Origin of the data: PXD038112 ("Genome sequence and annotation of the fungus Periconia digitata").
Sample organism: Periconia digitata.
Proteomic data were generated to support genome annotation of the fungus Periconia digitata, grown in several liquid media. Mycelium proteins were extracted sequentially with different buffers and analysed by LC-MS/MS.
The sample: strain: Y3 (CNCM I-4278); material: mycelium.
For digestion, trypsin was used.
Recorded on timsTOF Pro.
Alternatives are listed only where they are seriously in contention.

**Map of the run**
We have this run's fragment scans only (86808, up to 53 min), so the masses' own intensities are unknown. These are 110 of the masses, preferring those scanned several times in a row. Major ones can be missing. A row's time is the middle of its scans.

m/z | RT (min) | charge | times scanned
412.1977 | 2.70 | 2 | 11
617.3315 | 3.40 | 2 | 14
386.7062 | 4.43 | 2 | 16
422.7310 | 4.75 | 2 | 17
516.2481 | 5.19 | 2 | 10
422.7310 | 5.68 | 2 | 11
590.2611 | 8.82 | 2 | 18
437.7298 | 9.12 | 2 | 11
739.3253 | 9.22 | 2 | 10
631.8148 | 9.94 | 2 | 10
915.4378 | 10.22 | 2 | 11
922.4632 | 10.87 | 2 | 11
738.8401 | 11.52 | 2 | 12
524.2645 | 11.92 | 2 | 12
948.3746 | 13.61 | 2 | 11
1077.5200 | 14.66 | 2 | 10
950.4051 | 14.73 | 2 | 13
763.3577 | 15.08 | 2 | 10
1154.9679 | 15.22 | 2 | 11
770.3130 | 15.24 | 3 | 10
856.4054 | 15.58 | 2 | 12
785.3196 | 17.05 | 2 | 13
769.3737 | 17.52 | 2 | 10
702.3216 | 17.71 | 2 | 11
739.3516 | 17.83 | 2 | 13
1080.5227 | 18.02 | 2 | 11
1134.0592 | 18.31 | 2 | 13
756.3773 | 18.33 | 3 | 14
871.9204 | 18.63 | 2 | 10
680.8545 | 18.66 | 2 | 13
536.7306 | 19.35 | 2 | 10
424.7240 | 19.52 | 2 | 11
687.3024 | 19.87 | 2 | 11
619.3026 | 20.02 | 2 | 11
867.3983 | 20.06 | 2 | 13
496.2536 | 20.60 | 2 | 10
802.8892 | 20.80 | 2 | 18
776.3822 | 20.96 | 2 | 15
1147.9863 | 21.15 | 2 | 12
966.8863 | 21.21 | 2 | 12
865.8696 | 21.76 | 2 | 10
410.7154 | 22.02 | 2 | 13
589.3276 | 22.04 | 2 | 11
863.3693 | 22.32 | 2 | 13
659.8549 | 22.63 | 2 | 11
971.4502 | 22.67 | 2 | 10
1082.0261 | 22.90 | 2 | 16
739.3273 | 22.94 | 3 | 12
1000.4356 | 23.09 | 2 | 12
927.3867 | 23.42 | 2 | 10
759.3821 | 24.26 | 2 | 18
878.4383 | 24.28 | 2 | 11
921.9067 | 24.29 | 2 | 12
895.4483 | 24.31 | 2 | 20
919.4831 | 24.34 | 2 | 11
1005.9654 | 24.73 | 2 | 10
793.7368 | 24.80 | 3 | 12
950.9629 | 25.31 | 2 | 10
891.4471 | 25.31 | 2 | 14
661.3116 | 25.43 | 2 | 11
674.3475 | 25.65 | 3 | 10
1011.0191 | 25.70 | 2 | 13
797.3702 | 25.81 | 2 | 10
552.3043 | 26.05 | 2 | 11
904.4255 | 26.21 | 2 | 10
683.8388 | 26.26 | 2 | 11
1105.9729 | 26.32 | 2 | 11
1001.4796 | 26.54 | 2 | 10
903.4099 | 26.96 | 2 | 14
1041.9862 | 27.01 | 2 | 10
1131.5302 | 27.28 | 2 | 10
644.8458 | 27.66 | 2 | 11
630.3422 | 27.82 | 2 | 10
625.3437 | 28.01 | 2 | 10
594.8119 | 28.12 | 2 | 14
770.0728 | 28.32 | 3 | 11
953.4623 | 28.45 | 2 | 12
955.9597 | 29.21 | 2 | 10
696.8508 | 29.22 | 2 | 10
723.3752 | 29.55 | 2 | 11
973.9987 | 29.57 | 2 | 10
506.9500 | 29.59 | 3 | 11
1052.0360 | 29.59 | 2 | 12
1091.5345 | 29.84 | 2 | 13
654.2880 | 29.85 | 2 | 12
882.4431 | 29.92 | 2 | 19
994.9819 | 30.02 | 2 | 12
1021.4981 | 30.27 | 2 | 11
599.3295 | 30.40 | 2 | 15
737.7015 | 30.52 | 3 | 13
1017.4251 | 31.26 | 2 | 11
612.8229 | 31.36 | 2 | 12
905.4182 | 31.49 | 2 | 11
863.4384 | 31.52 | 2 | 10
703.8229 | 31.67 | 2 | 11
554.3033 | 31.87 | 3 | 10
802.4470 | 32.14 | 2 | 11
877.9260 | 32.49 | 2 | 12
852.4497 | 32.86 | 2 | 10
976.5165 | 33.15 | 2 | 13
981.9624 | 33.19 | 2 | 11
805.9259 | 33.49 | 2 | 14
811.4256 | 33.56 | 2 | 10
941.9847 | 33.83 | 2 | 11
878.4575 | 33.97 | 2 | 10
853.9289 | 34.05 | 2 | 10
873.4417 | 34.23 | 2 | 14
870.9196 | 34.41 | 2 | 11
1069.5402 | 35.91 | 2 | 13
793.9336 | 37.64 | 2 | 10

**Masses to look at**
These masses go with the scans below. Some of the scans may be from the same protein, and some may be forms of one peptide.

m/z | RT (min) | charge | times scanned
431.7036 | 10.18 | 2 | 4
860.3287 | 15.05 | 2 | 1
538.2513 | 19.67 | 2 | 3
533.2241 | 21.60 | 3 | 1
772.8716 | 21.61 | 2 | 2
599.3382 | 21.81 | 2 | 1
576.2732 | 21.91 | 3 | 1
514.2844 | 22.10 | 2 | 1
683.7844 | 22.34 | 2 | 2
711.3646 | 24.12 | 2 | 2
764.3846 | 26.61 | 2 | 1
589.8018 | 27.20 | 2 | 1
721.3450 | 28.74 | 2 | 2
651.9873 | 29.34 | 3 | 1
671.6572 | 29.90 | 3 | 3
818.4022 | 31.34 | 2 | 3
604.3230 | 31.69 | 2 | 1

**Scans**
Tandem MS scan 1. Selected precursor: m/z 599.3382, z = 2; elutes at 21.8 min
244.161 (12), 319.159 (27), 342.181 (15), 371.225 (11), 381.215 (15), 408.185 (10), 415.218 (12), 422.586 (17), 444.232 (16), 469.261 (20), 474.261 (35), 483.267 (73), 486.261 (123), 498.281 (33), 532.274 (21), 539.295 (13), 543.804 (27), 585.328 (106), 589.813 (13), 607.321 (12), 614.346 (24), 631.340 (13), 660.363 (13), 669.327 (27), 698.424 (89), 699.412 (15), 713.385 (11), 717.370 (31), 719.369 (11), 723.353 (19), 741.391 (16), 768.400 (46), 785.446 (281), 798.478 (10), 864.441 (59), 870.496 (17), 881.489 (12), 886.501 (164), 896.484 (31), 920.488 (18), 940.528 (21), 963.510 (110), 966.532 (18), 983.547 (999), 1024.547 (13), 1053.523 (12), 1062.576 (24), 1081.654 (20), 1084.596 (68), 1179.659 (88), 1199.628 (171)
Proposed sequence: LTPTSLVAGNPK
Probability: 0.99
Peaks accounted for:
244.161 12 y2
319.159 27 ?
342.181 15 ?
371.225 11 internal SLVA
381.215 15 ?
408.185 10 ?
415.218 12 ?
422.586 17 ?
444.232 16 ?
469.261 20 ?
474.261 35 ?
483.267 73 y10-H2O++
486.261 123 y5
498.281 33 ?
532.274 21 ?
539.295 13 ?
543.804 27 ?
585.328 106 y6
589.813 13 ?
607.321 12 ?
614.346 24 ?
631.340 13 ?
660.363 13 ?
669.327 27 ?
698.424 89 y7
699.412 15 ?
713.385 11 ?
717.370 31 ?
719.369 11 ?
723.353 19 ?
741.391 16 ?
768.400 46 ?
785.446 281 y8
798.478 10 ?
864.441 59 ?
870.496 17 ?
881.489 12 ?
886.501 164 y9
896.484 31 ?
920.488 18 ?
940.528 21 ?
963.510 110 ?
966.532 18 y10-NH3
983.547 999 y10
1024.547 13 ?
1053.523 12 ?
1062.576 24 ?
1081.654 20 ?
1084.596 68 y11
1179.659 88 ?
1199.628 171 ?

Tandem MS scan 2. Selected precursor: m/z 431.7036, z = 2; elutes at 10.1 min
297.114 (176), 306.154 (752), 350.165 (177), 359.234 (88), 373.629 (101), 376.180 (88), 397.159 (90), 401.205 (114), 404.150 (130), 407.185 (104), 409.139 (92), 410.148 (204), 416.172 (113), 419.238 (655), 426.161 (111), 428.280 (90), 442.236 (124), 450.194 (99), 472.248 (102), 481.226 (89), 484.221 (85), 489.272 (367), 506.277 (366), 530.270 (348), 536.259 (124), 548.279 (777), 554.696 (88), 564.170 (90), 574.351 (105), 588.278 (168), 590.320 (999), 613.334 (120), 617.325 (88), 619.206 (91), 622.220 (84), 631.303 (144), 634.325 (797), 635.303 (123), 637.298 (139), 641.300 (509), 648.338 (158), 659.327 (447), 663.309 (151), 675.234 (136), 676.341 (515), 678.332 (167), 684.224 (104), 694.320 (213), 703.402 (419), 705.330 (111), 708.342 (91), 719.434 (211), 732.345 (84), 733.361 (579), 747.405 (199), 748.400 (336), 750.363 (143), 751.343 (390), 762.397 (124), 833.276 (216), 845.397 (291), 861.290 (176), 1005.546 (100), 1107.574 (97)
Proposed sequence: EGQELMR
Probability: 0.98
Peaks accounted for:
297.114 176 b3-H2O
306.154 752 y2
350.165 177 ?
359.234 88 ?
373.629 101 ?
376.180 88 ?
397.159 90 ?
401.205 114 ?
404.150 130 ?
407.185 104 ?
409.139 92 ?
410.148 204 ?
416.172 113 ?
419.238 655 y3
426.161 111 b4-H2O
428.280 90 ?
442.236 124 ?
450.194 99 ?
472.248 102 ?
481.226 89 ?
484.221 85 ?
489.272 367 ?
506.277 366 ?
530.270 348 y4-H2O
536.259 124 ?
548.279 777 y4
554.696 88 ?
564.170 90 ?
574.351 105 ?
588.278 168 ?
590.320 999 ?
613.334 120 ?
617.325 88 ?
619.206 91 ?
622.220 84 ?
631.303 144 ?
634.325 797 ?
635.303 123 ?
637.298 139 ?
641.300 509 ?
648.338 158 ?
659.327 447 y5-NH3
663.309 151 ?
675.234 136 ?
676.341 515 y5
678.332 167 ?
684.224 104 ?
694.320 213 ?
703.402 419 ?
705.330 111 ?
708.342 91 ?
719.434 211 ?
732.345 84 ?
733.361 579 y6
747.405 199 ?
748.400 336 ?
750.363 143 ?
751.343 390 ?
762.397 124 ?
833.276 216 ?
845.397 291 ?
861.290 176 ?
1005.546 100 ?
1107.574 97 ?

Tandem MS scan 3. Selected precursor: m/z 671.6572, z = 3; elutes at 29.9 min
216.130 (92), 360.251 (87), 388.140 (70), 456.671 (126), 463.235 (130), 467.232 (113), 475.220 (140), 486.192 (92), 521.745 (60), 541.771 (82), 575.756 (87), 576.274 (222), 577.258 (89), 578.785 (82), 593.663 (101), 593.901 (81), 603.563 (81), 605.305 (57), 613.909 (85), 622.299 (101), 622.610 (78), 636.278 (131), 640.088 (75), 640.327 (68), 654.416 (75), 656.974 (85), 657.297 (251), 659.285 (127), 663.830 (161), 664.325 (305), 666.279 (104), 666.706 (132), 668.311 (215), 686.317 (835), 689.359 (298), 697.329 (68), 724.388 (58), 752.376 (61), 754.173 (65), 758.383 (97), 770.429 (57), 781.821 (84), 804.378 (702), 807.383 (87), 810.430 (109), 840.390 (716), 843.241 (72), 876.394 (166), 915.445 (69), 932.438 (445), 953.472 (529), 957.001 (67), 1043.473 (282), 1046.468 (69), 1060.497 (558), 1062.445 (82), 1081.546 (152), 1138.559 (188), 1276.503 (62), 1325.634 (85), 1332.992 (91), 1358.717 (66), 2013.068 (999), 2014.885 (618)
Proposed sequence: HNSFSLPGIQGADITDGQR
Probability: 0.99
Peaks accounted for:
216.130 92 ?
360.251 87 ?
388.140 70 ?
456.671 126 ?
463.235 130 ?
467.232 113 ?
475.220 140 y4
486.192 92 ?
521.745 60 y10-H2O++
541.771 82 ?
575.756 87 ?
576.274 222 y5
577.258 89 ?
578.785 82 y11-NH3++
593.663 101 ?
593.901 81 ?
603.563 81 ?
605.305 57 b12++
613.909 85 ?
622.299 101 ?
622.610 78 ?
636.278 131 ?
640.088 75 ?
640.327 68 ?
654.416 75 ?
656.974 85 ?
657.297 251 ?
659.285 127 ?
663.830 161 ?
664.325 305 y13++
666.279 104 ?
666.706 132 ?
668.311 215 b6-H2O
686.317 835 b6
689.359 298 y6
697.329 68 ?
724.388 58 ?
752.376 61 ?
754.173 65 ?
758.383 97 ?
770.429 57 ?
781.821 84 ?
804.378 702 y7
807.383 87 ?
810.430 109 ?
840.390 716 b8
843.241 72 ?
876.394 166 ?
915.445 69 ?
932.438 445 y9
953.472 529 b9
957.001 67 ?
1043.473 282 y10-NH3
1046.468 69 ?
1060.497 558 y10
1062.445 82 ?
1081.546 152 b10
1138.559 188 b11
1276.503 62 ?
1325.634 85 ?
1332.992 91 ?
1358.717 66 ?
2013.068 999 ?
2014.885 618 ?

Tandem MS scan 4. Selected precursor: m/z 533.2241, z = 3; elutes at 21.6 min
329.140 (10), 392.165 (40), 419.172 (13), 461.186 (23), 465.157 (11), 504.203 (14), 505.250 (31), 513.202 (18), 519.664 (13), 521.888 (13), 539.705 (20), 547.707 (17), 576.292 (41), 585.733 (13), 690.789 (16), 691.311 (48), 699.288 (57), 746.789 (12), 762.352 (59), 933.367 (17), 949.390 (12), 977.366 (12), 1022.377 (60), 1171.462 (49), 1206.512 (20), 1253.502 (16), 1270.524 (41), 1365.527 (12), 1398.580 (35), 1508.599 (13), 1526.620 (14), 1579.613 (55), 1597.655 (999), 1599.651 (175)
Proposed sequence: no reliable match

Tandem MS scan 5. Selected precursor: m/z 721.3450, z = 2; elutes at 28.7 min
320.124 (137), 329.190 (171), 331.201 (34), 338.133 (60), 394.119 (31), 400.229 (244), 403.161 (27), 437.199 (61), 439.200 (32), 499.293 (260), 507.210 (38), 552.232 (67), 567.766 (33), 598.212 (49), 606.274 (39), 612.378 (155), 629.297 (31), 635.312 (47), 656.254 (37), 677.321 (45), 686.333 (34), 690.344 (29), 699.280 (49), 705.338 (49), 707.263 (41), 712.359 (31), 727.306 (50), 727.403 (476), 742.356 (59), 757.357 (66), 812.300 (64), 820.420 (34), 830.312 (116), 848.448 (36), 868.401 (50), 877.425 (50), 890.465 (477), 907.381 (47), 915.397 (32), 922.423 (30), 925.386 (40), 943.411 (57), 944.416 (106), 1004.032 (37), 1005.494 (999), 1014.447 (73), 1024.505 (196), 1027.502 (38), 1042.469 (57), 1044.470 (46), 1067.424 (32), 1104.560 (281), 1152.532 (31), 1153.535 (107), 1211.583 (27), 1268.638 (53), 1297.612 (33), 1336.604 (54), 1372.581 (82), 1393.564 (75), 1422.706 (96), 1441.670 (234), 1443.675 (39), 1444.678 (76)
Proposed sequence: SSYVDYDLVAPGR
Probability: 0.99
Peaks accounted for:
320.124 137 b3-H2O
329.190 171 y3
331.201 34 ?
338.133 60 b3
394.119 31 internal DYD
400.229 244 y4
403.161 27 ?
437.199 61 b4
439.200 32 ?
499.293 260 y5
507.210 38 ?
552.232 67 b5
567.766 33 ?
598.212 49 ?
606.274 39 ?
612.378 155 y6
629.297 31 ?
635.312 47 ?
656.254 37 ?
677.321 45 ?
686.333 34 ?
690.344 29 ?
699.280 49 ?
705.338 49 ?
707.263 41 ?
712.359 31 ?
727.306 50 ?
727.403 476 y7
742.356 59 ?
757.357 66 ?
812.300 64 b7-H2O
820.420 34 ?
830.312 116 b7
848.448 36 ?
868.401 50 ?
877.425 50 ?
890.465 477 y8
907.381 47 ?
915.397 32 ?
922.423 30 ?
925.386 40 b8-H2O
943.411 57 ?
944.416 106 ?
1004.032 37 ?
1005.494 999 y9
1014.447 73 ?
1024.505 196 ?
1027.502 38 ?
1042.469 57 b9
1044.470 46 ?
1067.424 32 ?
1104.560 281 y10
1152.532 31 ?
1153.535 107 ?
1211.583 27 ?
1268.638 53 ?
1297.612 33 ?
1336.604 54 ?
1372.581 82 ?
1393.564 75 ?
1422.706 96 ?
1441.670 234 ?
1443.675 39 ?
1444.678 76 ?

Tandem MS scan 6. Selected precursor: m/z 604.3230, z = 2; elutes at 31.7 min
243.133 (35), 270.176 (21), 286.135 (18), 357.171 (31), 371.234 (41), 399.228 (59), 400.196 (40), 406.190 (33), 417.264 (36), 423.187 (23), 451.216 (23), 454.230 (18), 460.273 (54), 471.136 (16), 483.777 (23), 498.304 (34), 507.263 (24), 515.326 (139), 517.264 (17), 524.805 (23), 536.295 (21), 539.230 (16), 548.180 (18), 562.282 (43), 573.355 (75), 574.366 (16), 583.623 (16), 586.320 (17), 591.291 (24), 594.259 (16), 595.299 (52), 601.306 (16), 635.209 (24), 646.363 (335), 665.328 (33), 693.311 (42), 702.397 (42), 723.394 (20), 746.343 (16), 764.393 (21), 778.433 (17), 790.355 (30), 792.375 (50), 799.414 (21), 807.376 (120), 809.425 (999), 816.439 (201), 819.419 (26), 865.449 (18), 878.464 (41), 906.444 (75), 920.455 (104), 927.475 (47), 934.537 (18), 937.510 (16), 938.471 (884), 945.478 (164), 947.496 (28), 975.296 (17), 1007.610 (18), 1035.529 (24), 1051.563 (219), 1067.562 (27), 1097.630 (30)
Proposed sequence: GVIEYMVLQR
Probability: 0.99
Peaks accounted for:
243.133 35 internal IE
270.176 21 b3
286.135 18 ?
357.171 31 ?
371.234 41 ?
399.228 59 b4
400.196 40 ?
406.190 33 ?
417.264 36 ?
423.187 23 ?
451.216 23 ?
454.230 18 ?
460.273 54 ?
471.136 16 ?
483.777 23 ?
498.304 34 y4-NH3
507.263 24 internal YMVL
515.326 139 y4
517.264 17 y8-H2O++
524.805 23 ?
536.295 21 ?
539.230 16 ?
548.180 18 ?
562.282 43 b5
573.355 75 ?
574.366 16 ?
583.623 16 ?
586.320 17 ?
591.291 24 ?
594.259 16 ?
595.299 52 ?
601.306 16 ?
635.209 24 ?
646.363 335 y5
665.328 33 a6
693.311 42 b6
702.397 42 ?
723.394 20 ?
746.343 16 ?
764.393 21 a7
778.433 17 ?
790.355 30 ?
792.375 50 b7
799.414 21 ?
807.376 120 ?
809.425 999 y6
816.439 201 ?
819.419 26 ?
865.449 18 ?
878.464 41 ?
906.444 75 ?
920.455 104 y7-H2O
927.475 47 ?
934.537 18 ?
937.510 16 ?
938.471 884 y7
945.478 164 ?
947.496 28 ?
975.296 17 ?
1007.610 18 ?
1035.529 24 ?
1051.563 219 y8
1067.562 27 ?
1097.630 30 ?

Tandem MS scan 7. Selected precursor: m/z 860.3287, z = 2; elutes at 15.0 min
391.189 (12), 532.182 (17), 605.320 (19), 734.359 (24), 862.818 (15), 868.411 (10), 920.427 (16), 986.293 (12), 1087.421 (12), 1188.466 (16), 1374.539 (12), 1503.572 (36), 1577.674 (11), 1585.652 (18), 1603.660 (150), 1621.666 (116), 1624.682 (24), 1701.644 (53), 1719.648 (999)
Proposed sequence: unassigned

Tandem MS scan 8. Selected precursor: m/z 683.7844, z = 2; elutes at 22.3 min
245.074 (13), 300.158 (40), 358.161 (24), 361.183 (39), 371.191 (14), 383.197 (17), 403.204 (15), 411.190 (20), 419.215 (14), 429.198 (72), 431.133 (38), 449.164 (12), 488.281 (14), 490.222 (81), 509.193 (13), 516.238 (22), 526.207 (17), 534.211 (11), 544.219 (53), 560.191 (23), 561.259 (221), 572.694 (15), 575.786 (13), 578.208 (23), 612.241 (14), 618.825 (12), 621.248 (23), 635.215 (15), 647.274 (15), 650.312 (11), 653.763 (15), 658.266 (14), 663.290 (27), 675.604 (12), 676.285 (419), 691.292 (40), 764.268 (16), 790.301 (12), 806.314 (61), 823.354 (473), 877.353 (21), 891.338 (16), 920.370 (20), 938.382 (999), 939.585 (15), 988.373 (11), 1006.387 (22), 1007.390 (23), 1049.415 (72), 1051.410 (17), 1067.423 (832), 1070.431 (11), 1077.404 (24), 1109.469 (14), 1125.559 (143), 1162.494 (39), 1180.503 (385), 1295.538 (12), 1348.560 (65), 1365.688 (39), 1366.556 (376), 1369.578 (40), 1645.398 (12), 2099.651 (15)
Proposed sequence: ADIEDFDAEGER
Probability: 0.99
Peaks accounted for:
245.074 13 internal ED
300.158 40 b3
358.161 24 internal DIE
361.183 39 y3
371.191 14 ?
383.197 17 ?
403.204 15 ?
411.190 20 b4-H2O
419.215 14 ?
429.198 72 b4
431.133 38 ?
449.164 12 internal DFDA
488.281 14 ?
490.222 81 y4
509.193 13 ?
516.238 22 ?
526.207 17 b5-H2O
534.211 11 y9++
544.219 53 b5
560.191 23 ?
561.259 221 y5
572.694 15 ?
575.786 13 ?
578.208 23 ?
612.241 14 ?
618.825 12 ?
621.248 23 ?
635.215 15 ?
647.274 15 ?
650.312 11 ?
653.763 15 ?
658.266 14 y6-H2O
663.290 27 ?
675.604 12 ?
676.285 419 y6
691.292 40 b6
764.268 16 ?
790.301 12 ?
806.314 61 b7
823.354 473 y7
877.353 21 b8
891.338 16 ?
920.370 20 y8-H2O
938.382 999 y8
939.585 15 ?
988.373 11 b9-H2O
1006.387 22 b9
1007.390 23 b9 13C
1049.415 72 y9-H2O
1051.410 17 ?
1067.423 832 y9
1070.431 11 ?
1077.404 24 ?
1109.469 14 ?
1125.559 143 ?
1162.494 39 y10-H2O
1180.503 385 y10
1295.538 12 y11
1348.560 65 ?
1365.688 39 ?
1366.556 376 ?
1369.578 40 ?
1645.398 12 ?
2099.651 15 ?

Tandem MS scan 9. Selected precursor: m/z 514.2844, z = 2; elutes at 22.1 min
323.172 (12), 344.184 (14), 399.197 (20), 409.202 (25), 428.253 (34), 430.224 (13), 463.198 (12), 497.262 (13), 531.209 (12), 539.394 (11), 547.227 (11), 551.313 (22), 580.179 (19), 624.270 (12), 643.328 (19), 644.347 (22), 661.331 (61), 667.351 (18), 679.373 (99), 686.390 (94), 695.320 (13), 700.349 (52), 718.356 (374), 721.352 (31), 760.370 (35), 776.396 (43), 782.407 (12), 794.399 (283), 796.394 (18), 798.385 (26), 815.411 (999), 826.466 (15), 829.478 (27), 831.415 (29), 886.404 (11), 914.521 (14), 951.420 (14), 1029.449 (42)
Proposed sequence: VIPGSVNWR
Probability: 0.40
Peaks accounted for:
323.172 12 ?
344.184 14 ?
399.197 20 ?
409.202 25 ?
428.253 34 ?
430.224 13 ?
463.198 12 ?
497.262 13 ?
531.209 12 ?
539.394 11 ?
547.227 11 ?
551.313 22 ?
580.179 19 ?
624.270 12 ?
643.328 19 y5-H2O
644.347 22 ?
661.331 61 y5
667.351 18 ?
679.373 99 ?
686.390 94 ?
695.320 13 ?
700.349 52 y6-H2O
718.356 374 y6
721.352 31 ?
760.370 35 ?
776.396 43 ?
782.407 12 ?
794.399 283 ?
796.394 18 ?
798.385 26 y7-NH3
815.411 999 y7
826.466 15 ?
829.478 27 ?
831.415 29 ?
886.404 11 ?
914.521 14 ?
951.420 14 ?
1029.449 42 ?

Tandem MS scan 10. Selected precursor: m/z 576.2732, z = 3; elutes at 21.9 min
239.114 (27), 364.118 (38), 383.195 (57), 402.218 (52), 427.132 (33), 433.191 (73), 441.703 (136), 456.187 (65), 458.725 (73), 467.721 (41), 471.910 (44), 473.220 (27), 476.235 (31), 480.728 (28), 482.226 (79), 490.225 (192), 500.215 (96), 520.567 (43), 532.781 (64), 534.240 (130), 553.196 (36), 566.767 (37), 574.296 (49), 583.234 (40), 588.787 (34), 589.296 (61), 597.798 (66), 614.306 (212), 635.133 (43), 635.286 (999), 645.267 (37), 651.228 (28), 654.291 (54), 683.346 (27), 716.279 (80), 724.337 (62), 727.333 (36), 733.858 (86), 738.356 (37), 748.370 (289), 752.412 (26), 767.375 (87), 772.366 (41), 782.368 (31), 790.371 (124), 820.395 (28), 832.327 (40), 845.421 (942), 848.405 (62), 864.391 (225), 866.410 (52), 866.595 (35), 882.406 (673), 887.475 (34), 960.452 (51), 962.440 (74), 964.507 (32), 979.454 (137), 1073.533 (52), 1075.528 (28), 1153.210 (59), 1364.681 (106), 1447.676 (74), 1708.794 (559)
Proposed sequence: FNTHPGLDPITEEEK
Probability: 0.99
Peaks accounted for:
239.114 27 internal TH
364.118 38 ?
383.195 57 ?
402.218 52 ?
427.132 33 ?
433.191 73 b8-NH3++
441.703 136 b8++
456.187 65 ?
458.725 73 ?
467.721 41 ?
471.910 44 ?
473.220 27 internal ITEE
476.235 31 ?
480.728 28 y8++
482.226 79 ?
490.225 192 ?
500.215 96 ?
520.567 43 ?
532.781 64 ?
534.240 130 y4
553.196 36 ?
566.767 37 ?
574.296 49 ?
583.234 40 ?
588.787 34 b11-NH3++
589.296 61 ?
597.798 66 ?
614.306 212 y11++
635.133 43 ?
635.286 999 y5
645.267 37 ?
651.228 28 ?
654.291 54 b6
683.346 27 ?
716.279 80 ?
724.337 62 ?
727.333 36 ?
733.858 86 ?
738.356 37 ?
748.370 289 y6
752.412 26 ?
767.375 87 b7
772.366 41 ?
782.368 31 ?
790.371 124 y14++
820.395 28 ?
832.327 40 ?
845.421 942 y7
848.405 62 ?
864.391 225 b8-H2O
866.410 52 ?
866.595 35 ?
882.406 673 b8
887.475 34 ?
960.452 51 y8
962.440 74 b9-NH3
964.507 32 ?
979.454 137 b9
1073.533 52 y9
1075.528 28 b10-NH3
1153.210 59 ?
1364.681 106 y12
1447.676 74 ?
1708.794 559 ?

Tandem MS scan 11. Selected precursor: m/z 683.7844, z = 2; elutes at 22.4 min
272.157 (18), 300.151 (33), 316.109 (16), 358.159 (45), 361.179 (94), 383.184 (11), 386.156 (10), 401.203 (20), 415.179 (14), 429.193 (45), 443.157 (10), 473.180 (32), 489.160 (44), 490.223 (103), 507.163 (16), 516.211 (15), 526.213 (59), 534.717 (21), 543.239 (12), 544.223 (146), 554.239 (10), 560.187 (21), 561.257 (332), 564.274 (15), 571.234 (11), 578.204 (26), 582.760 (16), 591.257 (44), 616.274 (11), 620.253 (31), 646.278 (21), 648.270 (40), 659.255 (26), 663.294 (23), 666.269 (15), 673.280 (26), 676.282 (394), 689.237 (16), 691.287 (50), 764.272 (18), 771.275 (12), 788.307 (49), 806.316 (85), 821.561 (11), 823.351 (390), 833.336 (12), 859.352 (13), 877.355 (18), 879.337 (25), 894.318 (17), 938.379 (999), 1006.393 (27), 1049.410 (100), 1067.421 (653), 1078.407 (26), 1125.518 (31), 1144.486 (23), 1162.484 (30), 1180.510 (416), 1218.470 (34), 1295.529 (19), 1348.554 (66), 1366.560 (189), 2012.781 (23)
Same precursor as scan 8 and at about the same time. The peaks in common include that scan's y4, y5, y6, y7, y8, y9, y10 and y11.
Proposed sequence: ADIEDFDAEGER
Probability: 0.99
Peaks accounted for:
272.157 18 a3
300.151 33 b3
316.109 16 internal DAE
358.159 45 internal DIE
361.179 94 y3
383.184 11 ?
386.156 10 ?
401.203 20 a4
415.179 14 ?
429.193 45 b4
443.157 10 ?
473.180 32 ?
489.160 44 ?
490.223 103 y4
507.163 16 ?
516.211 15 ?
526.213 59 b5-H2O
534.717 21 ?
543.239 12 y5-H2O
544.223 146 b5
554.239 10 ?
560.187 21 ?
561.257 332 y5
564.274 15 ?
571.234 11 ?
578.204 26 ?
582.760 16 ?
591.257 44 ?
616.274 11 ?
620.253 31 ?
646.278 21 ?
648.270 40 y11++
659.255 26 y6-NH3
663.294 23 a6
666.269 15 ?
673.280 26 b6-H2O
676.282 394 y6
689.237 16 ?
691.287 50 b6
764.272 18 ?
771.275 12 ?
788.307 49 b7-H2O
806.316 85 b7
821.561 11 ?
823.351 390 y7
833.336 12 ?
859.352 13 b8-H2O
877.355 18 b8
879.337 25 ?
894.318 17 ?
938.379 999 y8
1006.393 27 b9
1049.410 100 y9-H2O
1067.421 653 y9
1078.407 26 ?
1125.518 31 ?
1144.486 23 ?
1162.484 30 y10-H2O
1180.510 416 y10
1218.470 34 ?
1295.529 19 y11
1348.554 66 ?
1366.560 189 precursor
2012.781 23 ?

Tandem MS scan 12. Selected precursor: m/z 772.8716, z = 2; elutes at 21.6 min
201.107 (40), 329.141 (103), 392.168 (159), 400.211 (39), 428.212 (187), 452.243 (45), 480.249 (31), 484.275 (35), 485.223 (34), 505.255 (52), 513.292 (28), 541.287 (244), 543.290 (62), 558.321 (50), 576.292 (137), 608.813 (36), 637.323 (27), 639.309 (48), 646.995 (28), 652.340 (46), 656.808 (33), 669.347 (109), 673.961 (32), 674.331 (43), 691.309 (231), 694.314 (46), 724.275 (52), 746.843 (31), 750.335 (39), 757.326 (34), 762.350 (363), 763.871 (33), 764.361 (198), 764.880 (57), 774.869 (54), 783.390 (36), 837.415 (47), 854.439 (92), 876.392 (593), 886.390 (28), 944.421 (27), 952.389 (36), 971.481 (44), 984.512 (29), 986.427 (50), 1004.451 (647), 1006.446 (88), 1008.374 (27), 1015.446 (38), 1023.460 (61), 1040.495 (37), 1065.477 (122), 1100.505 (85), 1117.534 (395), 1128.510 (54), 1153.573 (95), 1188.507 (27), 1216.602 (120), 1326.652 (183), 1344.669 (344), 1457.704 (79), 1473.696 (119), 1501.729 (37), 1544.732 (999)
Proposed sequence: AEQVLQNADALGC(+57.02)R
Probability: 0.99
Peaks accounted for:
201.107 40 ?
329.141 103 b3
392.168 159 y3
400.211 39 ?
428.212 187 b4
452.243 45 ?
480.249 31 ?
484.275 35 ?
485.223 34 ?
505.255 52 y4
513.292 28 ?
541.287 244 b5
543.290 62 ?
558.321 50 ?
576.292 137 y5
608.813 36 y11++
637.323 27 ?
639.309 48 ?
646.995 28 ?
652.340 46 b6-NH3
656.808 33 ?
669.347 109 b6
673.961 32 ?
674.331 43 ?
691.309 231 y6
694.314 46 ?
724.275 52 ?
746.843 31 ?
750.335 39 ?
757.326 34 ?
762.350 363 y7
763.871 33 precursor-H2O++
764.361 198 precursor-NH3++
764.880 57 ?
774.869 54 ?
783.390 36 b7
837.415 47 b8-NH3
854.439 92 b8
876.392 593 y8
886.390 28 ?
944.421 27 ?
952.389 36 ?
971.481 44 ?
984.512 29 ?
986.427 50 y9-H2O
1004.451 647 y9
1006.446 88 ?
1008.374 27 ?
1015.446 38 ?
1023.460 61 b10-NH3
1040.495 37 b10
1065.477 122 ?
1100.505 85 y10-NH3
1117.534 395 y10
1128.510 54 ?
1153.573 95 b11
1188.507 27 ?
1216.602 120 y11
1326.652 183 y12-H2O
1344.669 344 y12
1457.704 79 ?
1473.696 119 y13
1501.729 37 ?
1544.732 999 precursor

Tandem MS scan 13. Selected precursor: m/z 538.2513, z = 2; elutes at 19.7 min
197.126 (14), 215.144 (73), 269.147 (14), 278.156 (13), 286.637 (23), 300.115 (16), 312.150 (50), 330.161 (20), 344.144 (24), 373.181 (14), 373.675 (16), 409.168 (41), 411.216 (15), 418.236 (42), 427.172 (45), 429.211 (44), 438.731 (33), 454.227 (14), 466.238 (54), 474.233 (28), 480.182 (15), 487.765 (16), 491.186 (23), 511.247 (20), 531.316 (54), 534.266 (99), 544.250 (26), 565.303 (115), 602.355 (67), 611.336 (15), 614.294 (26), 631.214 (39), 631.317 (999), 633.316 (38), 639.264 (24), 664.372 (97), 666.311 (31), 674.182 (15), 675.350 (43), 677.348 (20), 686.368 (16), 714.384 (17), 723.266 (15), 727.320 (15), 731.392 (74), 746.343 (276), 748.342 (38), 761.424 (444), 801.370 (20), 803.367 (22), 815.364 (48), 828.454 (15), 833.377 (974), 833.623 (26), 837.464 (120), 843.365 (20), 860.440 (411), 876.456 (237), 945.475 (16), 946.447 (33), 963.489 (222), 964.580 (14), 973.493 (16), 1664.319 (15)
Proposed sequence: EISDPDMIR
Probability: 0.99
Peaks accounted for:
197.126 14 ?
215.144 73 ?
269.147 14 ?
278.156 13 ?
286.637 23 ?
300.115 16 internal SDP
312.150 50 b3-H2O
330.161 20 b3
344.144 24 ?
373.181 14 ?
373.675 16 y6++
409.168 41 ?
411.216 15 ?
418.236 42 ?
427.172 45 ?
429.211 44 ?
438.731 33 ?
454.227 14 ?
466.238 54 ?
474.233 28 ?
480.182 15 ?
487.765 16 ?
491.186 23 ?
511.247 20 ?
531.316 54 ?
534.266 99 y4
544.250 26 ?
565.303 115 ?
602.355 67 ?
611.336 15 ?
614.294 26 y5-NH3
631.214 39 ?
631.317 999 y5
633.316 38 ?
639.264 24 ?
664.372 97 ?
666.311 31 ?
674.182 15 ?
675.350 43 ?
677.348 20 ?
686.368 16 ?
714.384 17 ?
723.266 15 ?
727.320 15 ?
731.392 74 ?
746.343 276 y6
748.342 38 ?
761.424 444 ?
801.370 20 ?
803.367 22 ?
815.364 48 y7-H2O
828.454 15 ?
833.377 974 y7
833.623 26 ?
837.464 120 ?
843.365 20 ?
860.440 411 ?
876.456 237 ?
945.475 16 ?
946.447 33 ?
963.489 222 ?
964.580 14 ?
973.493 16 ?
1664.319 15 ?

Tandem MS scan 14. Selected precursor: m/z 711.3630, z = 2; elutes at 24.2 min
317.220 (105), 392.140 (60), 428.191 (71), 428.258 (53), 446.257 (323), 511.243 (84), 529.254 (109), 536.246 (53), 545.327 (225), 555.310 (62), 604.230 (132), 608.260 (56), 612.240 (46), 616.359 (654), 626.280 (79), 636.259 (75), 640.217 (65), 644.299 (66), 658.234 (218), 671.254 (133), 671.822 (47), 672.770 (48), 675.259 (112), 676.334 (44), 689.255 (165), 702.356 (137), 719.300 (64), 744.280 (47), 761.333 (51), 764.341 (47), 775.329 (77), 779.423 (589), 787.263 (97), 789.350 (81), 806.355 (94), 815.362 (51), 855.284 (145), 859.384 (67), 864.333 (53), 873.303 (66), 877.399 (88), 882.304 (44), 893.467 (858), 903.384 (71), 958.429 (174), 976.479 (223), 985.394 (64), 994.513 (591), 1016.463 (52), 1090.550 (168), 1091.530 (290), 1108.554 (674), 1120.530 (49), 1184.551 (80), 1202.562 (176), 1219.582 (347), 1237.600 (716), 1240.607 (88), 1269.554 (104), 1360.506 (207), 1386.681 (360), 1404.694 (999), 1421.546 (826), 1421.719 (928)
Proposed sequence: ALENTNYAVELGK
Probability: 0.99
Peaks accounted for:
317.220 105 y3
392.140 60 ?
428.191 71 ?
428.258 53 ?
446.257 323 y4
511.243 84 b5-H2O
529.254 109 b5
536.246 53 ?
545.327 225 y5
555.310 62 ?
604.230 132 ?
608.260 56 ?
612.240 46 ?
616.359 654 y6
626.280 79 b6-NH3
636.259 75 ?
640.217 65 ?
644.299 66 ?
658.234 218 ?
671.254 133 ?
671.822 47 ?
672.770 48 ?
675.259 112 ?
676.334 44 ?
689.255 165 ?
702.356 137 precursor-H2O++
719.300 64 ?
744.280 47 ?
761.333 51 ?
764.341 47 ?
775.329 77 ?
779.423 589 y7
787.263 97 ?
789.350 81 ?
806.355 94 b7
815.362 51 ?
855.284 145 ?
859.384 67 b8-H2O
864.333 53 ?
873.303 66 ?
877.399 88 b8
882.304 44 ?
893.467 858 y8
903.384 71 ?
958.429 174 ?
976.479 223 b9
985.394 64 ?
994.513 591 y9
1016.463 52 ?
1090.550 168 y10-H2O
1091.530 290 y10-NH3
1108.554 674 y10
1120.530 49 ?
1184.551 80 ?
1202.562 176 ?
1219.582 347 y11-H2O
1237.600 716 y11
1240.607 88 ?
1269.554 104 ?
1360.506 207 ?
1386.681 360 ?
1404.694 999 ?
1421.546 826 ?
1421.719 928 precursor

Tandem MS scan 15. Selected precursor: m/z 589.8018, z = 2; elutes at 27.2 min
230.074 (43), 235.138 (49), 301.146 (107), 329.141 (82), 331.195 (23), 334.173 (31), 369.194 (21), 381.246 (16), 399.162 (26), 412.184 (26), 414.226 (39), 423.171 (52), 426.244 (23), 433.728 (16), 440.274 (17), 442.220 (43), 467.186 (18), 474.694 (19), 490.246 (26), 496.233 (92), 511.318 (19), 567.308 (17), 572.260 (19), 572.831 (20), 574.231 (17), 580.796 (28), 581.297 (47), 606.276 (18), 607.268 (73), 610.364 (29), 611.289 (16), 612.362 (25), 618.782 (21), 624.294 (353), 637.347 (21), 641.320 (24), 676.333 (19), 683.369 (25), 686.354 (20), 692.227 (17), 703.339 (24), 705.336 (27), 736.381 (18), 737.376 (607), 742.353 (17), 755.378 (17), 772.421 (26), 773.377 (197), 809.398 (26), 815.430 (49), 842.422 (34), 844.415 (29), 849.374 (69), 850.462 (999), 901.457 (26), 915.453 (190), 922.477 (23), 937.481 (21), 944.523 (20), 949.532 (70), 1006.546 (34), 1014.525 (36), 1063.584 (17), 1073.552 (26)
Proposed sequence: DGGVLLQAYDK
Probability: 0.99
Peaks accounted for:
230.074 43 b3
235.138 49 ?
301.146 107 a4
329.141 82 b4
331.195 23 ?
334.173 31 ?
369.194 21 y6++
381.246 16 ?
399.162 26 ?
412.184 26 ?
414.226 39 ?
423.171 52 ?
426.244 23 ?
433.728 16 ?
440.274 17 ?
442.220 43 b5
467.186 18 ?
474.694 19 ?
490.246 26 ?
496.233 92 y4
511.318 19 ?
567.308 17 ?
572.260 19 ?
572.831 20 ?
574.231 17 ?
580.796 28 precursor-H2O++
581.297 47 precursor-NH3++
606.276 18 y5-H2O
607.268 73 y5-NH3
610.364 29 ?
611.289 16 ?
612.362 25 ?
618.782 21 ?
624.294 353 y5
637.347 21 ?
641.320 24 ?
676.333 19 ?
683.369 25 b7
686.354 20 ?
692.227 17 ?
703.339 24 ?
705.336 27 ?
736.381 18 b8-H2O
737.376 607 y6
742.353 17 ?
755.378 17 ?
772.421 26 ?
773.377 197 ?
809.398 26 ?
815.430 49 ?
842.422 34 ?
844.415 29 ?
849.374 69 ?
850.462 999 y7
901.457 26 ?
915.453 190 ?
922.477 23 ?
937.481 21 ?
944.523 20 ?
949.532 70 y8
1006.546 34 y9
1014.525 36 ?
1063.584 17 y10
1073.552 26 ?
Probably co-isolated: YVAAPWDVEK (2+), giving b3 334.173, y4 490.246, y6 773.377, y7 844.415, y8 915.453

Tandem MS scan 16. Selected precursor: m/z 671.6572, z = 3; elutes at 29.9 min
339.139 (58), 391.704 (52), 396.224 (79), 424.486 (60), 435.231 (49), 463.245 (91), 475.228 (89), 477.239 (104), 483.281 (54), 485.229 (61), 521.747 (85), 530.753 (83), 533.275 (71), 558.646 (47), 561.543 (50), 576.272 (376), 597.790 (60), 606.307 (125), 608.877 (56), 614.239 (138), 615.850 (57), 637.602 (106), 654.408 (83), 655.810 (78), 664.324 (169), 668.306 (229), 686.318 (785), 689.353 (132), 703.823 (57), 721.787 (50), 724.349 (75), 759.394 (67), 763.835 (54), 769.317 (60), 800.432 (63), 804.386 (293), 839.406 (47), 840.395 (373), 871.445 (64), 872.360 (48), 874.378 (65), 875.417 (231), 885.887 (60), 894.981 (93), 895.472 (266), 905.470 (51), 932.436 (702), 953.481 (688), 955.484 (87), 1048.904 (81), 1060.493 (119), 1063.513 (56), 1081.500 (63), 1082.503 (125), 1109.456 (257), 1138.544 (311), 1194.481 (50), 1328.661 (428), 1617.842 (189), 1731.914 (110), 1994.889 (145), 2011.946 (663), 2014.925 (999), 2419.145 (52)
Same precursor as scan 3 and at about the same time. Shared peaks include that scan's b11, y4, y5, y6, y7, y9, y10 and y13++.
Proposed sequence: HNSFSLPGIQGADITDGQR
Probability: 0.99
Peaks accounted for:
339.139 58 b3
391.704 52 ?
396.224 79 internal PGIQ
424.486 60 ?
435.231 49 ?
463.245 91 ?
475.228 89 y4
477.239 104 b9++
483.281 54 ?
485.229 61 ?
521.747 85 y10-H2O++
530.753 83 y10++
533.275 71 ?
558.646 47 ?
561.543 50 ?
576.272 376 y5
597.790 60 ?
606.307 125 ?
608.877 56 ?
614.239 138 ?
615.850 57 ?
637.602 106 ?
654.408 83 ?
655.810 78 y13-NH3++
664.324 169 y13++
668.306 229 b6-H2O
686.318 785 b6
689.353 132 y6
703.823 57 ?
721.787 50 ?
724.349 75 ?
759.394 67 ?
763.835 54 ?
769.317 60 ?
800.432 63 ?
804.386 293 y7
839.406 47 ?
840.395 373 b8
871.445 64 ?
872.360 48 ?
874.378 65 ?
875.417 231 y8
885.887 60 ?
894.981 93 ?
895.472 266 ?
905.470 51 ?
932.436 702 y9
953.481 688 b9
955.484 87 ?
1048.904 81 ?
1060.493 119 y10
1063.513 56 b10-H2O
1081.500 63 ?
1082.503 125 ?
1109.456 257 ?
1138.544 311 b11
1194.481 50 ?
1328.661 428 ?
1617.842 189 ?
1731.914 110 ?
1994.889 145 ?
2011.946 663 ?
2014.925 999 ?
2419.145 52 ?

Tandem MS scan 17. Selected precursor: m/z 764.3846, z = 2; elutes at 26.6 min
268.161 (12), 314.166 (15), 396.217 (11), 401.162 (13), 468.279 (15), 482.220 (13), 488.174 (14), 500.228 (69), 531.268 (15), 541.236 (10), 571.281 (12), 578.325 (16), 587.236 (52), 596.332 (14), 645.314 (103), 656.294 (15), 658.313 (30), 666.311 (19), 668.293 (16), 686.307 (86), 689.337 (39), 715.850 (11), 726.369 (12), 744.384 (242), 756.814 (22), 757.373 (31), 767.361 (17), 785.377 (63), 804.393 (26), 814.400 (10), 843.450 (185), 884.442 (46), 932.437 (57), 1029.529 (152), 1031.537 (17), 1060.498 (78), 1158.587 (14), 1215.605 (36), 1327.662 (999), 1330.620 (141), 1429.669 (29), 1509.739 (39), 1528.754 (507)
Proposed sequence: SLPGIQGADITDGQR
Probability: 0.45
Peaks accounted for:
268.161 12 ?
314.166 15 ?
396.217 11 ?
401.162 13 ?
468.279 15 b5
482.220 13 ?
488.174 14 ?
500.228 69 ?
531.268 15 ?
541.236 10 ?
571.281 12 ?
578.325 16 b6-H2O
587.236 52 ?
596.332 14 b6
645.314 103 ?
656.294 15 ?
658.313 30 ?
666.311 19 ?
668.293 16 ?
686.307 86 ?
689.337 39 ?
715.850 11 ?
726.369 12 ?
744.384 242 ?
756.814 22 ?
757.373 31 ?
767.361 17 ?
785.377 63 ?
804.393 26 y7
814.400 10 ?
843.450 185 ?
884.442 46 ?
932.437 57 y9
1029.529 152 ?
1031.537 17 ?
1060.498 78 y10
1158.587 14 ?
1215.605 36 ?
1327.662 999 y13
1330.620 141 ?
1429.669 29 ?
1509.739 39 ?
1528.754 507 ?

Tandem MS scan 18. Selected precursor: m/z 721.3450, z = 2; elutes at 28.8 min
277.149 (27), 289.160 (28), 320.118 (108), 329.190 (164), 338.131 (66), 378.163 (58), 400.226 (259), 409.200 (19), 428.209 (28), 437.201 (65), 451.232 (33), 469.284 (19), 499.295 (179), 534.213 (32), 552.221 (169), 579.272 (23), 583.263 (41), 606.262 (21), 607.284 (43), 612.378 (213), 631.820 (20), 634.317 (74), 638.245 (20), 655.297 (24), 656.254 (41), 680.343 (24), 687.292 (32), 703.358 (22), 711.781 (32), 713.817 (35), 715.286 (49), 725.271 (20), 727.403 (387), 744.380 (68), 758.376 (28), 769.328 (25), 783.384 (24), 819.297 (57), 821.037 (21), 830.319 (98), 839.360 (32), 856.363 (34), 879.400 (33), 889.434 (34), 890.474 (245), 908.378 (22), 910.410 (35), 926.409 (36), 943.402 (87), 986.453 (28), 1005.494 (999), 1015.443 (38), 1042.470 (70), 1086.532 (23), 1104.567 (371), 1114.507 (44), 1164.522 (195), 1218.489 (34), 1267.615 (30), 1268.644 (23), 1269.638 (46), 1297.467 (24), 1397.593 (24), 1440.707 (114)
The same precursor as scan 5 and at about the same time. The peaks in common include scan 5's y3, y4, y5, y6, y7, y8, y9 and y10.
Proposed sequence: SSYVDYDLVAPGR
Probability: 0.99
Peaks accounted for:
277.149 27 ?
289.160 28 ?
320.118 108 b3-H2O
329.190 164 y3
338.131 66 b3
378.163 58 internal YVD
400.226 259 y4
409.200 19 ?
428.209 28 ?
437.201 65 b4
451.232 33 ?
469.284 19 ?
499.295 179 y5
534.213 32 b5-H2O
552.221 169 b5
579.272 23 ?
583.263 41 ?
606.262 21 ?
607.284 43 ?
612.378 213 y6
631.820 20 ?
634.317 74 y11++
638.245 20 ?
655.297 24 ?
656.254 41 ?
680.343 24 ?
687.292 32 a6
703.358 22 ?
711.781 32 ?
713.817 35 ?
715.286 49 b6
725.271 20 ?
727.403 387 y7
744.380 68 ?
758.376 28 ?
769.328 25 ?
783.384 24 ?
819.297 57 ?
821.037 21 ?
830.319 98 b7
839.360 32 ?
856.363 34 ?
879.400 33 ?
889.434 34 ?
890.474 245 y8
908.378 22 ?
910.410 35 ?
926.409 36 ?
943.402 87 b8
986.453 28 ?
1005.494 999 y9
1015.443 38 ?
1042.470 70 b9
1086.532 23 y10-H2O
1104.567 371 y10
1114.507 44 ?
1164.522 195 ?
1218.489 34 ?
1267.615 30 y11
1268.644 23 ?
1269.638 46 ?
1297.467 24 ?
1397.593 24 ?
1440.707 114 ?

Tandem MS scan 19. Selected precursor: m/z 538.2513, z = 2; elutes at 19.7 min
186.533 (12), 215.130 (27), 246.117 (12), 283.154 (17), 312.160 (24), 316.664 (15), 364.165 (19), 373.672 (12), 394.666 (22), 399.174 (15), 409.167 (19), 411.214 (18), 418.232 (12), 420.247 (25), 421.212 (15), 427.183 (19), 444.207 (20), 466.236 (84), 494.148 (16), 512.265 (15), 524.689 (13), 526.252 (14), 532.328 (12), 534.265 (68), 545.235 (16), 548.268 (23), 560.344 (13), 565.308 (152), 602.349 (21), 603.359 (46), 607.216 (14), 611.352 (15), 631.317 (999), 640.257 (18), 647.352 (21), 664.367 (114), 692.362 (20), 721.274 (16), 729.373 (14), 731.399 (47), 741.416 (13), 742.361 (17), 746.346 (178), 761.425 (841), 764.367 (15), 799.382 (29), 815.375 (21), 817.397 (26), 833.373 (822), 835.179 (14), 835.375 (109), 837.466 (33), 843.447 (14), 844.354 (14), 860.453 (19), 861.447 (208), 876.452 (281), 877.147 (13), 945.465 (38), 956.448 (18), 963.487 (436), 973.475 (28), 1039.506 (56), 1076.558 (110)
Same precursor as scan 13 and at about the same time. Recurring here: scan 13's y4, y5, y6, y6++ and y7.
Proposed sequence: EISDPDMIR
Probability: 0.95
Peaks accounted for:
186.533 12 ?
215.130 27 ?
246.117 12 ?
283.154 17 ?
312.160 24 ?
316.664 15 ?
364.165 19 ?
373.672 12 y6++
394.666 22 ?
399.174 15 ?
409.167 19 ?
411.214 18 ?
418.232 12 ?
420.247 25 ?
421.212 15 ?
427.183 19 ?
444.207 20 ?
466.236 84 ?
494.148 16 ?
512.265 15 ?
524.689 13 ?
526.252 14 ?
532.328 12 ?
534.265 68 y4
545.235 16 ?
548.268 23 ?
560.344 13 ?
565.308 152 ?
602.349 21 ?
603.359 46 ?
607.216 14 ?
611.352 15 ?
631.317 999 y5
640.257 18 ?
647.352 21 ?
664.367 114 ?
692.362 20 ?
721.274 16 ?
729.373 14 ?
731.399 47 ?
741.416 13 ?
742.361 17 ?
746.346 178 y6
761.425 841 ?
764.367 15 ?
799.382 29 ?
815.375 21 ?
817.397 26 ?
833.373 822 y7
835.179 14 ?
835.375 109 ?
837.466 33 ?
843.447 14 ?
844.354 14 ?
860.453 19 ?
861.447 208 ?
876.452 281 ?
877.147 13 ?
945.465 38 ?
956.448 18 ?
963.487 436 ?
973.475 28 ?
1039.506 56 ?
1076.558 110 ?

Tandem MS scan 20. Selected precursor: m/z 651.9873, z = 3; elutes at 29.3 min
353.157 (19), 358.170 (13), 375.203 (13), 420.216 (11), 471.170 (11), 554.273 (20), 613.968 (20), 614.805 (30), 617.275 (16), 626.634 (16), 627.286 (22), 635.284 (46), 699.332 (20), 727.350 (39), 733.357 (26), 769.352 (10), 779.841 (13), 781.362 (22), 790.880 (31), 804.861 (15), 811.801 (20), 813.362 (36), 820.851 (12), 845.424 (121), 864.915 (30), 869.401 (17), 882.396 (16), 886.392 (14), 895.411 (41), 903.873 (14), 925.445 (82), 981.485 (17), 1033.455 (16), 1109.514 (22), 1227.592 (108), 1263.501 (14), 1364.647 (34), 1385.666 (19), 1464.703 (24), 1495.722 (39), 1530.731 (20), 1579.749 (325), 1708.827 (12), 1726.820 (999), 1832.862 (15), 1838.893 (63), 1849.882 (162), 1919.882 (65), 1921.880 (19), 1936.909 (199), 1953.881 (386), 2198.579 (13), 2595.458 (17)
Proposed sequence: NLFNTHPGLDPITEEEK
Probability: 0.90
Peaks accounted for:
353.157 19 internal NTH
358.170 13 b3-NH3
375.203 13 b3
420.216 11 ?
471.170 11 ?
554.273 20 ?
613.968 20 y16+++
614.805 30 ?
617.275 16 y5-H2O
626.634 16 ?
627.286 22 ?
635.284 46 y5
699.332 20 ?
727.350 39 b6
733.357 26 y13++
769.352 10 ?
779.841 13 ?
781.362 22 y14-H2O++
790.880 31 ?
804.861 15 ?
811.801 20 ?
813.362 36 ?
820.851 12 ?
845.424 121 y7
864.915 30 ?
869.401 17 ?
882.396 16 ?
886.392 14 ?
895.411 41 b16-H2O++
903.873 14 ?
925.445 82 ?
981.485 17 ?
1033.455 16 ?
1109.514 22 b10
1227.592 108 y11
1263.501 14 ?
1364.647 34 y12
1385.666 19 ?
1464.703 24 ?
1495.722 39 ?
1530.731 20 ?
1579.749 325 y14
1708.827 12 y15-H2O
1726.820 999 y15
1832.862 15 ?
1838.893 63 ?
1849.882 162 ?
1919.882 65 ?
1921.880 19 ?
1936.909 199 ?
1953.881 386 ?
2198.579 13 ?
2595.458 17 ?

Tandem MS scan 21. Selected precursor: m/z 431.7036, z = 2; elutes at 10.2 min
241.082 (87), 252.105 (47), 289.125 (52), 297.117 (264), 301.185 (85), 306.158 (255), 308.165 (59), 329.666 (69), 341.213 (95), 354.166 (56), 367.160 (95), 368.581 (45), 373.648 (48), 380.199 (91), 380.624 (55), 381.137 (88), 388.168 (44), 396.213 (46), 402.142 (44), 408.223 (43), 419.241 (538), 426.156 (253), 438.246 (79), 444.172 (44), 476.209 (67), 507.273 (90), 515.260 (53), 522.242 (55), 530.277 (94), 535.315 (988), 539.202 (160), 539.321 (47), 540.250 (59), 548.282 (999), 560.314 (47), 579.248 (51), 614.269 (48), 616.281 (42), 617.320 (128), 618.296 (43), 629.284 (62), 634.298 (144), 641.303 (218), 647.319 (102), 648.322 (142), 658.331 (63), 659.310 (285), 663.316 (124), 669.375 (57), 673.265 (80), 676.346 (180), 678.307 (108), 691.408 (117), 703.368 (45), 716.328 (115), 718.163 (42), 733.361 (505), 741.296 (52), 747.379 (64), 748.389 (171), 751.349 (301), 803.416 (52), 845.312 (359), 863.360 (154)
The same precursor as scan 2 and at about the same time. Shared peaks include scan 2's y2, y3, y4, y5 and y6.
Proposed sequence: EGQELMR
Probability: 0.99
Peaks accounted for:
241.082 87 ?
252.105 47 ?
289.125 52 ?
297.117 264 b3-H2O
301.185 85 ?
306.158 255 y2
308.165 59 ?
329.666 69 y5-H2O++
341.213 95 ?
354.166 56 ?
367.160 95 ?
368.581 45 ?
373.648 48 ?
380.199 91 ?
380.624 55 ?
381.137 88 ?
388.168 44 ?
396.213 46 ?
402.142 44 ?
408.223 43 ?
419.241 538 y3
426.156 253 b4-H2O
438.246 79 ?
444.172 44 b4
476.209 67 ?
507.273 90 ?
515.260 53 ?
522.242 55 ?
530.277 94 y4-H2O
535.315 988 ?
539.202 160 ?
539.321 47 ?
540.250 59 ?
548.282 999 y4
560.314 47 ?
579.248 51 ?
614.269 48 ?
616.281 42 ?
617.320 128 ?
618.296 43 ?
629.284 62 ?
634.298 144 ?
641.303 218 ?
647.319 102 ?
648.322 142 ?
658.331 63 y5-H2O
659.310 285 y5-NH3
663.316 124 ?
669.375 57 ?
673.265 80 ?
676.346 180 y5
678.307 108 ?
691.408 117 ?
703.368 45 ?
716.328 115 y6-NH3
718.163 42 ?
733.361 505 y6
741.296 52 ?
747.379 64 ?
748.389 171 ?
751.349 301 ?
803.416 52 ?
845.312 359 ?
863.360 154 ?

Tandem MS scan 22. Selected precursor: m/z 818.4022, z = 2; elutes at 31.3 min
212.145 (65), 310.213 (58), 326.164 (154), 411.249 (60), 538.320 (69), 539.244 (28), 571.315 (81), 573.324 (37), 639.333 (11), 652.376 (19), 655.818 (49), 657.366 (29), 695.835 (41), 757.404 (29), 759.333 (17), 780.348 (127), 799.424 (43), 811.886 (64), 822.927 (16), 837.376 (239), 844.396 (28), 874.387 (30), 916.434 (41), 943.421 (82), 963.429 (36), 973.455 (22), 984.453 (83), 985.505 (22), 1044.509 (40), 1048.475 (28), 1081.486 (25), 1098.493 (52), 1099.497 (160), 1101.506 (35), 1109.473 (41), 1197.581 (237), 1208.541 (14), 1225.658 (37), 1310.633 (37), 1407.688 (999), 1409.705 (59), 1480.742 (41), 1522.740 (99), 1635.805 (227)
Proposed sequence: no confident match

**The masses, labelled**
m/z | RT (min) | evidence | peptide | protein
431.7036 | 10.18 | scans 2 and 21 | EGQELMR | Fimbrin (A0A9W4XKY7)
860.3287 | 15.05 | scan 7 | unknown | -
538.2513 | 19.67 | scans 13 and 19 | EISDPDMIR | Fimbrin (A0A9W4XKY7)
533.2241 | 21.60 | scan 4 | unknown | -
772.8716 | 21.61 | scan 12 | AEQVLQNADALGC(+57.02)R | Fimbrin (A0A9W4XKY7)
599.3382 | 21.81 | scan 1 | LTPTSLVAGNPK | Fimbrin (A0A9W4XKY7)
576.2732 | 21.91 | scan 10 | FNTHPGLDPITEEEK | Fimbrin (A0A9W4XKY7)
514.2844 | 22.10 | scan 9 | VIPGSVNWR (only a guess) | Fimbrin (A0A9W4XKY7), if the peptide is right
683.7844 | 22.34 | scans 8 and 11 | ADIEDFDAEGER | Fimbrin (A0A9W4XKY7)
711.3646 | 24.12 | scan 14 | ALENTNYAVELGK | Fimbrin (A0A9W4XKY7)
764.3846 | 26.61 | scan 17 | SLPGIQGADITDGQR (only a guess) | Fimbrin (A0A9W4XKY7), if the peptide is right
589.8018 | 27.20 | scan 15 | DGGVLLQAYDK | Fimbrin (A0A9W4XKY7)
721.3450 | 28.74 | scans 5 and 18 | SSYVDYDLVAPGR | Fimbrin (A0A9W4XKY7)
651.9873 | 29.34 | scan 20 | NLFNTHPGLDPITEEEK | Fimbrin (A0A9W4XKY7)
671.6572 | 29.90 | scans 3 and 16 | HNSFSLPGIQGADITDGQR | Fimbrin (A0A9W4XKY7)
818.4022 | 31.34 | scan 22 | unknown | -
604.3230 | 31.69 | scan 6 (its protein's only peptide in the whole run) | GVIEYMVLQR | Tim44-like domain-containing protein (A0A9W4XLB8) (rests on one peptide)

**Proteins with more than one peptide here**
- Scans 1, 2, 3, 5, 8, 10, 11, 12, 13, 14, 15, 16, 18, 19, 20 and 21: 11 peptides of Fimbrin (PDIGIT_LOCUS8514, A0A9W4XKY7). These scans cover residues 386-399, 402-413, 421-449, 476-486, 502-508, 511-542, 572-580 and 619-631 of its 686 residues. Scans 9 and 17 may belong here too.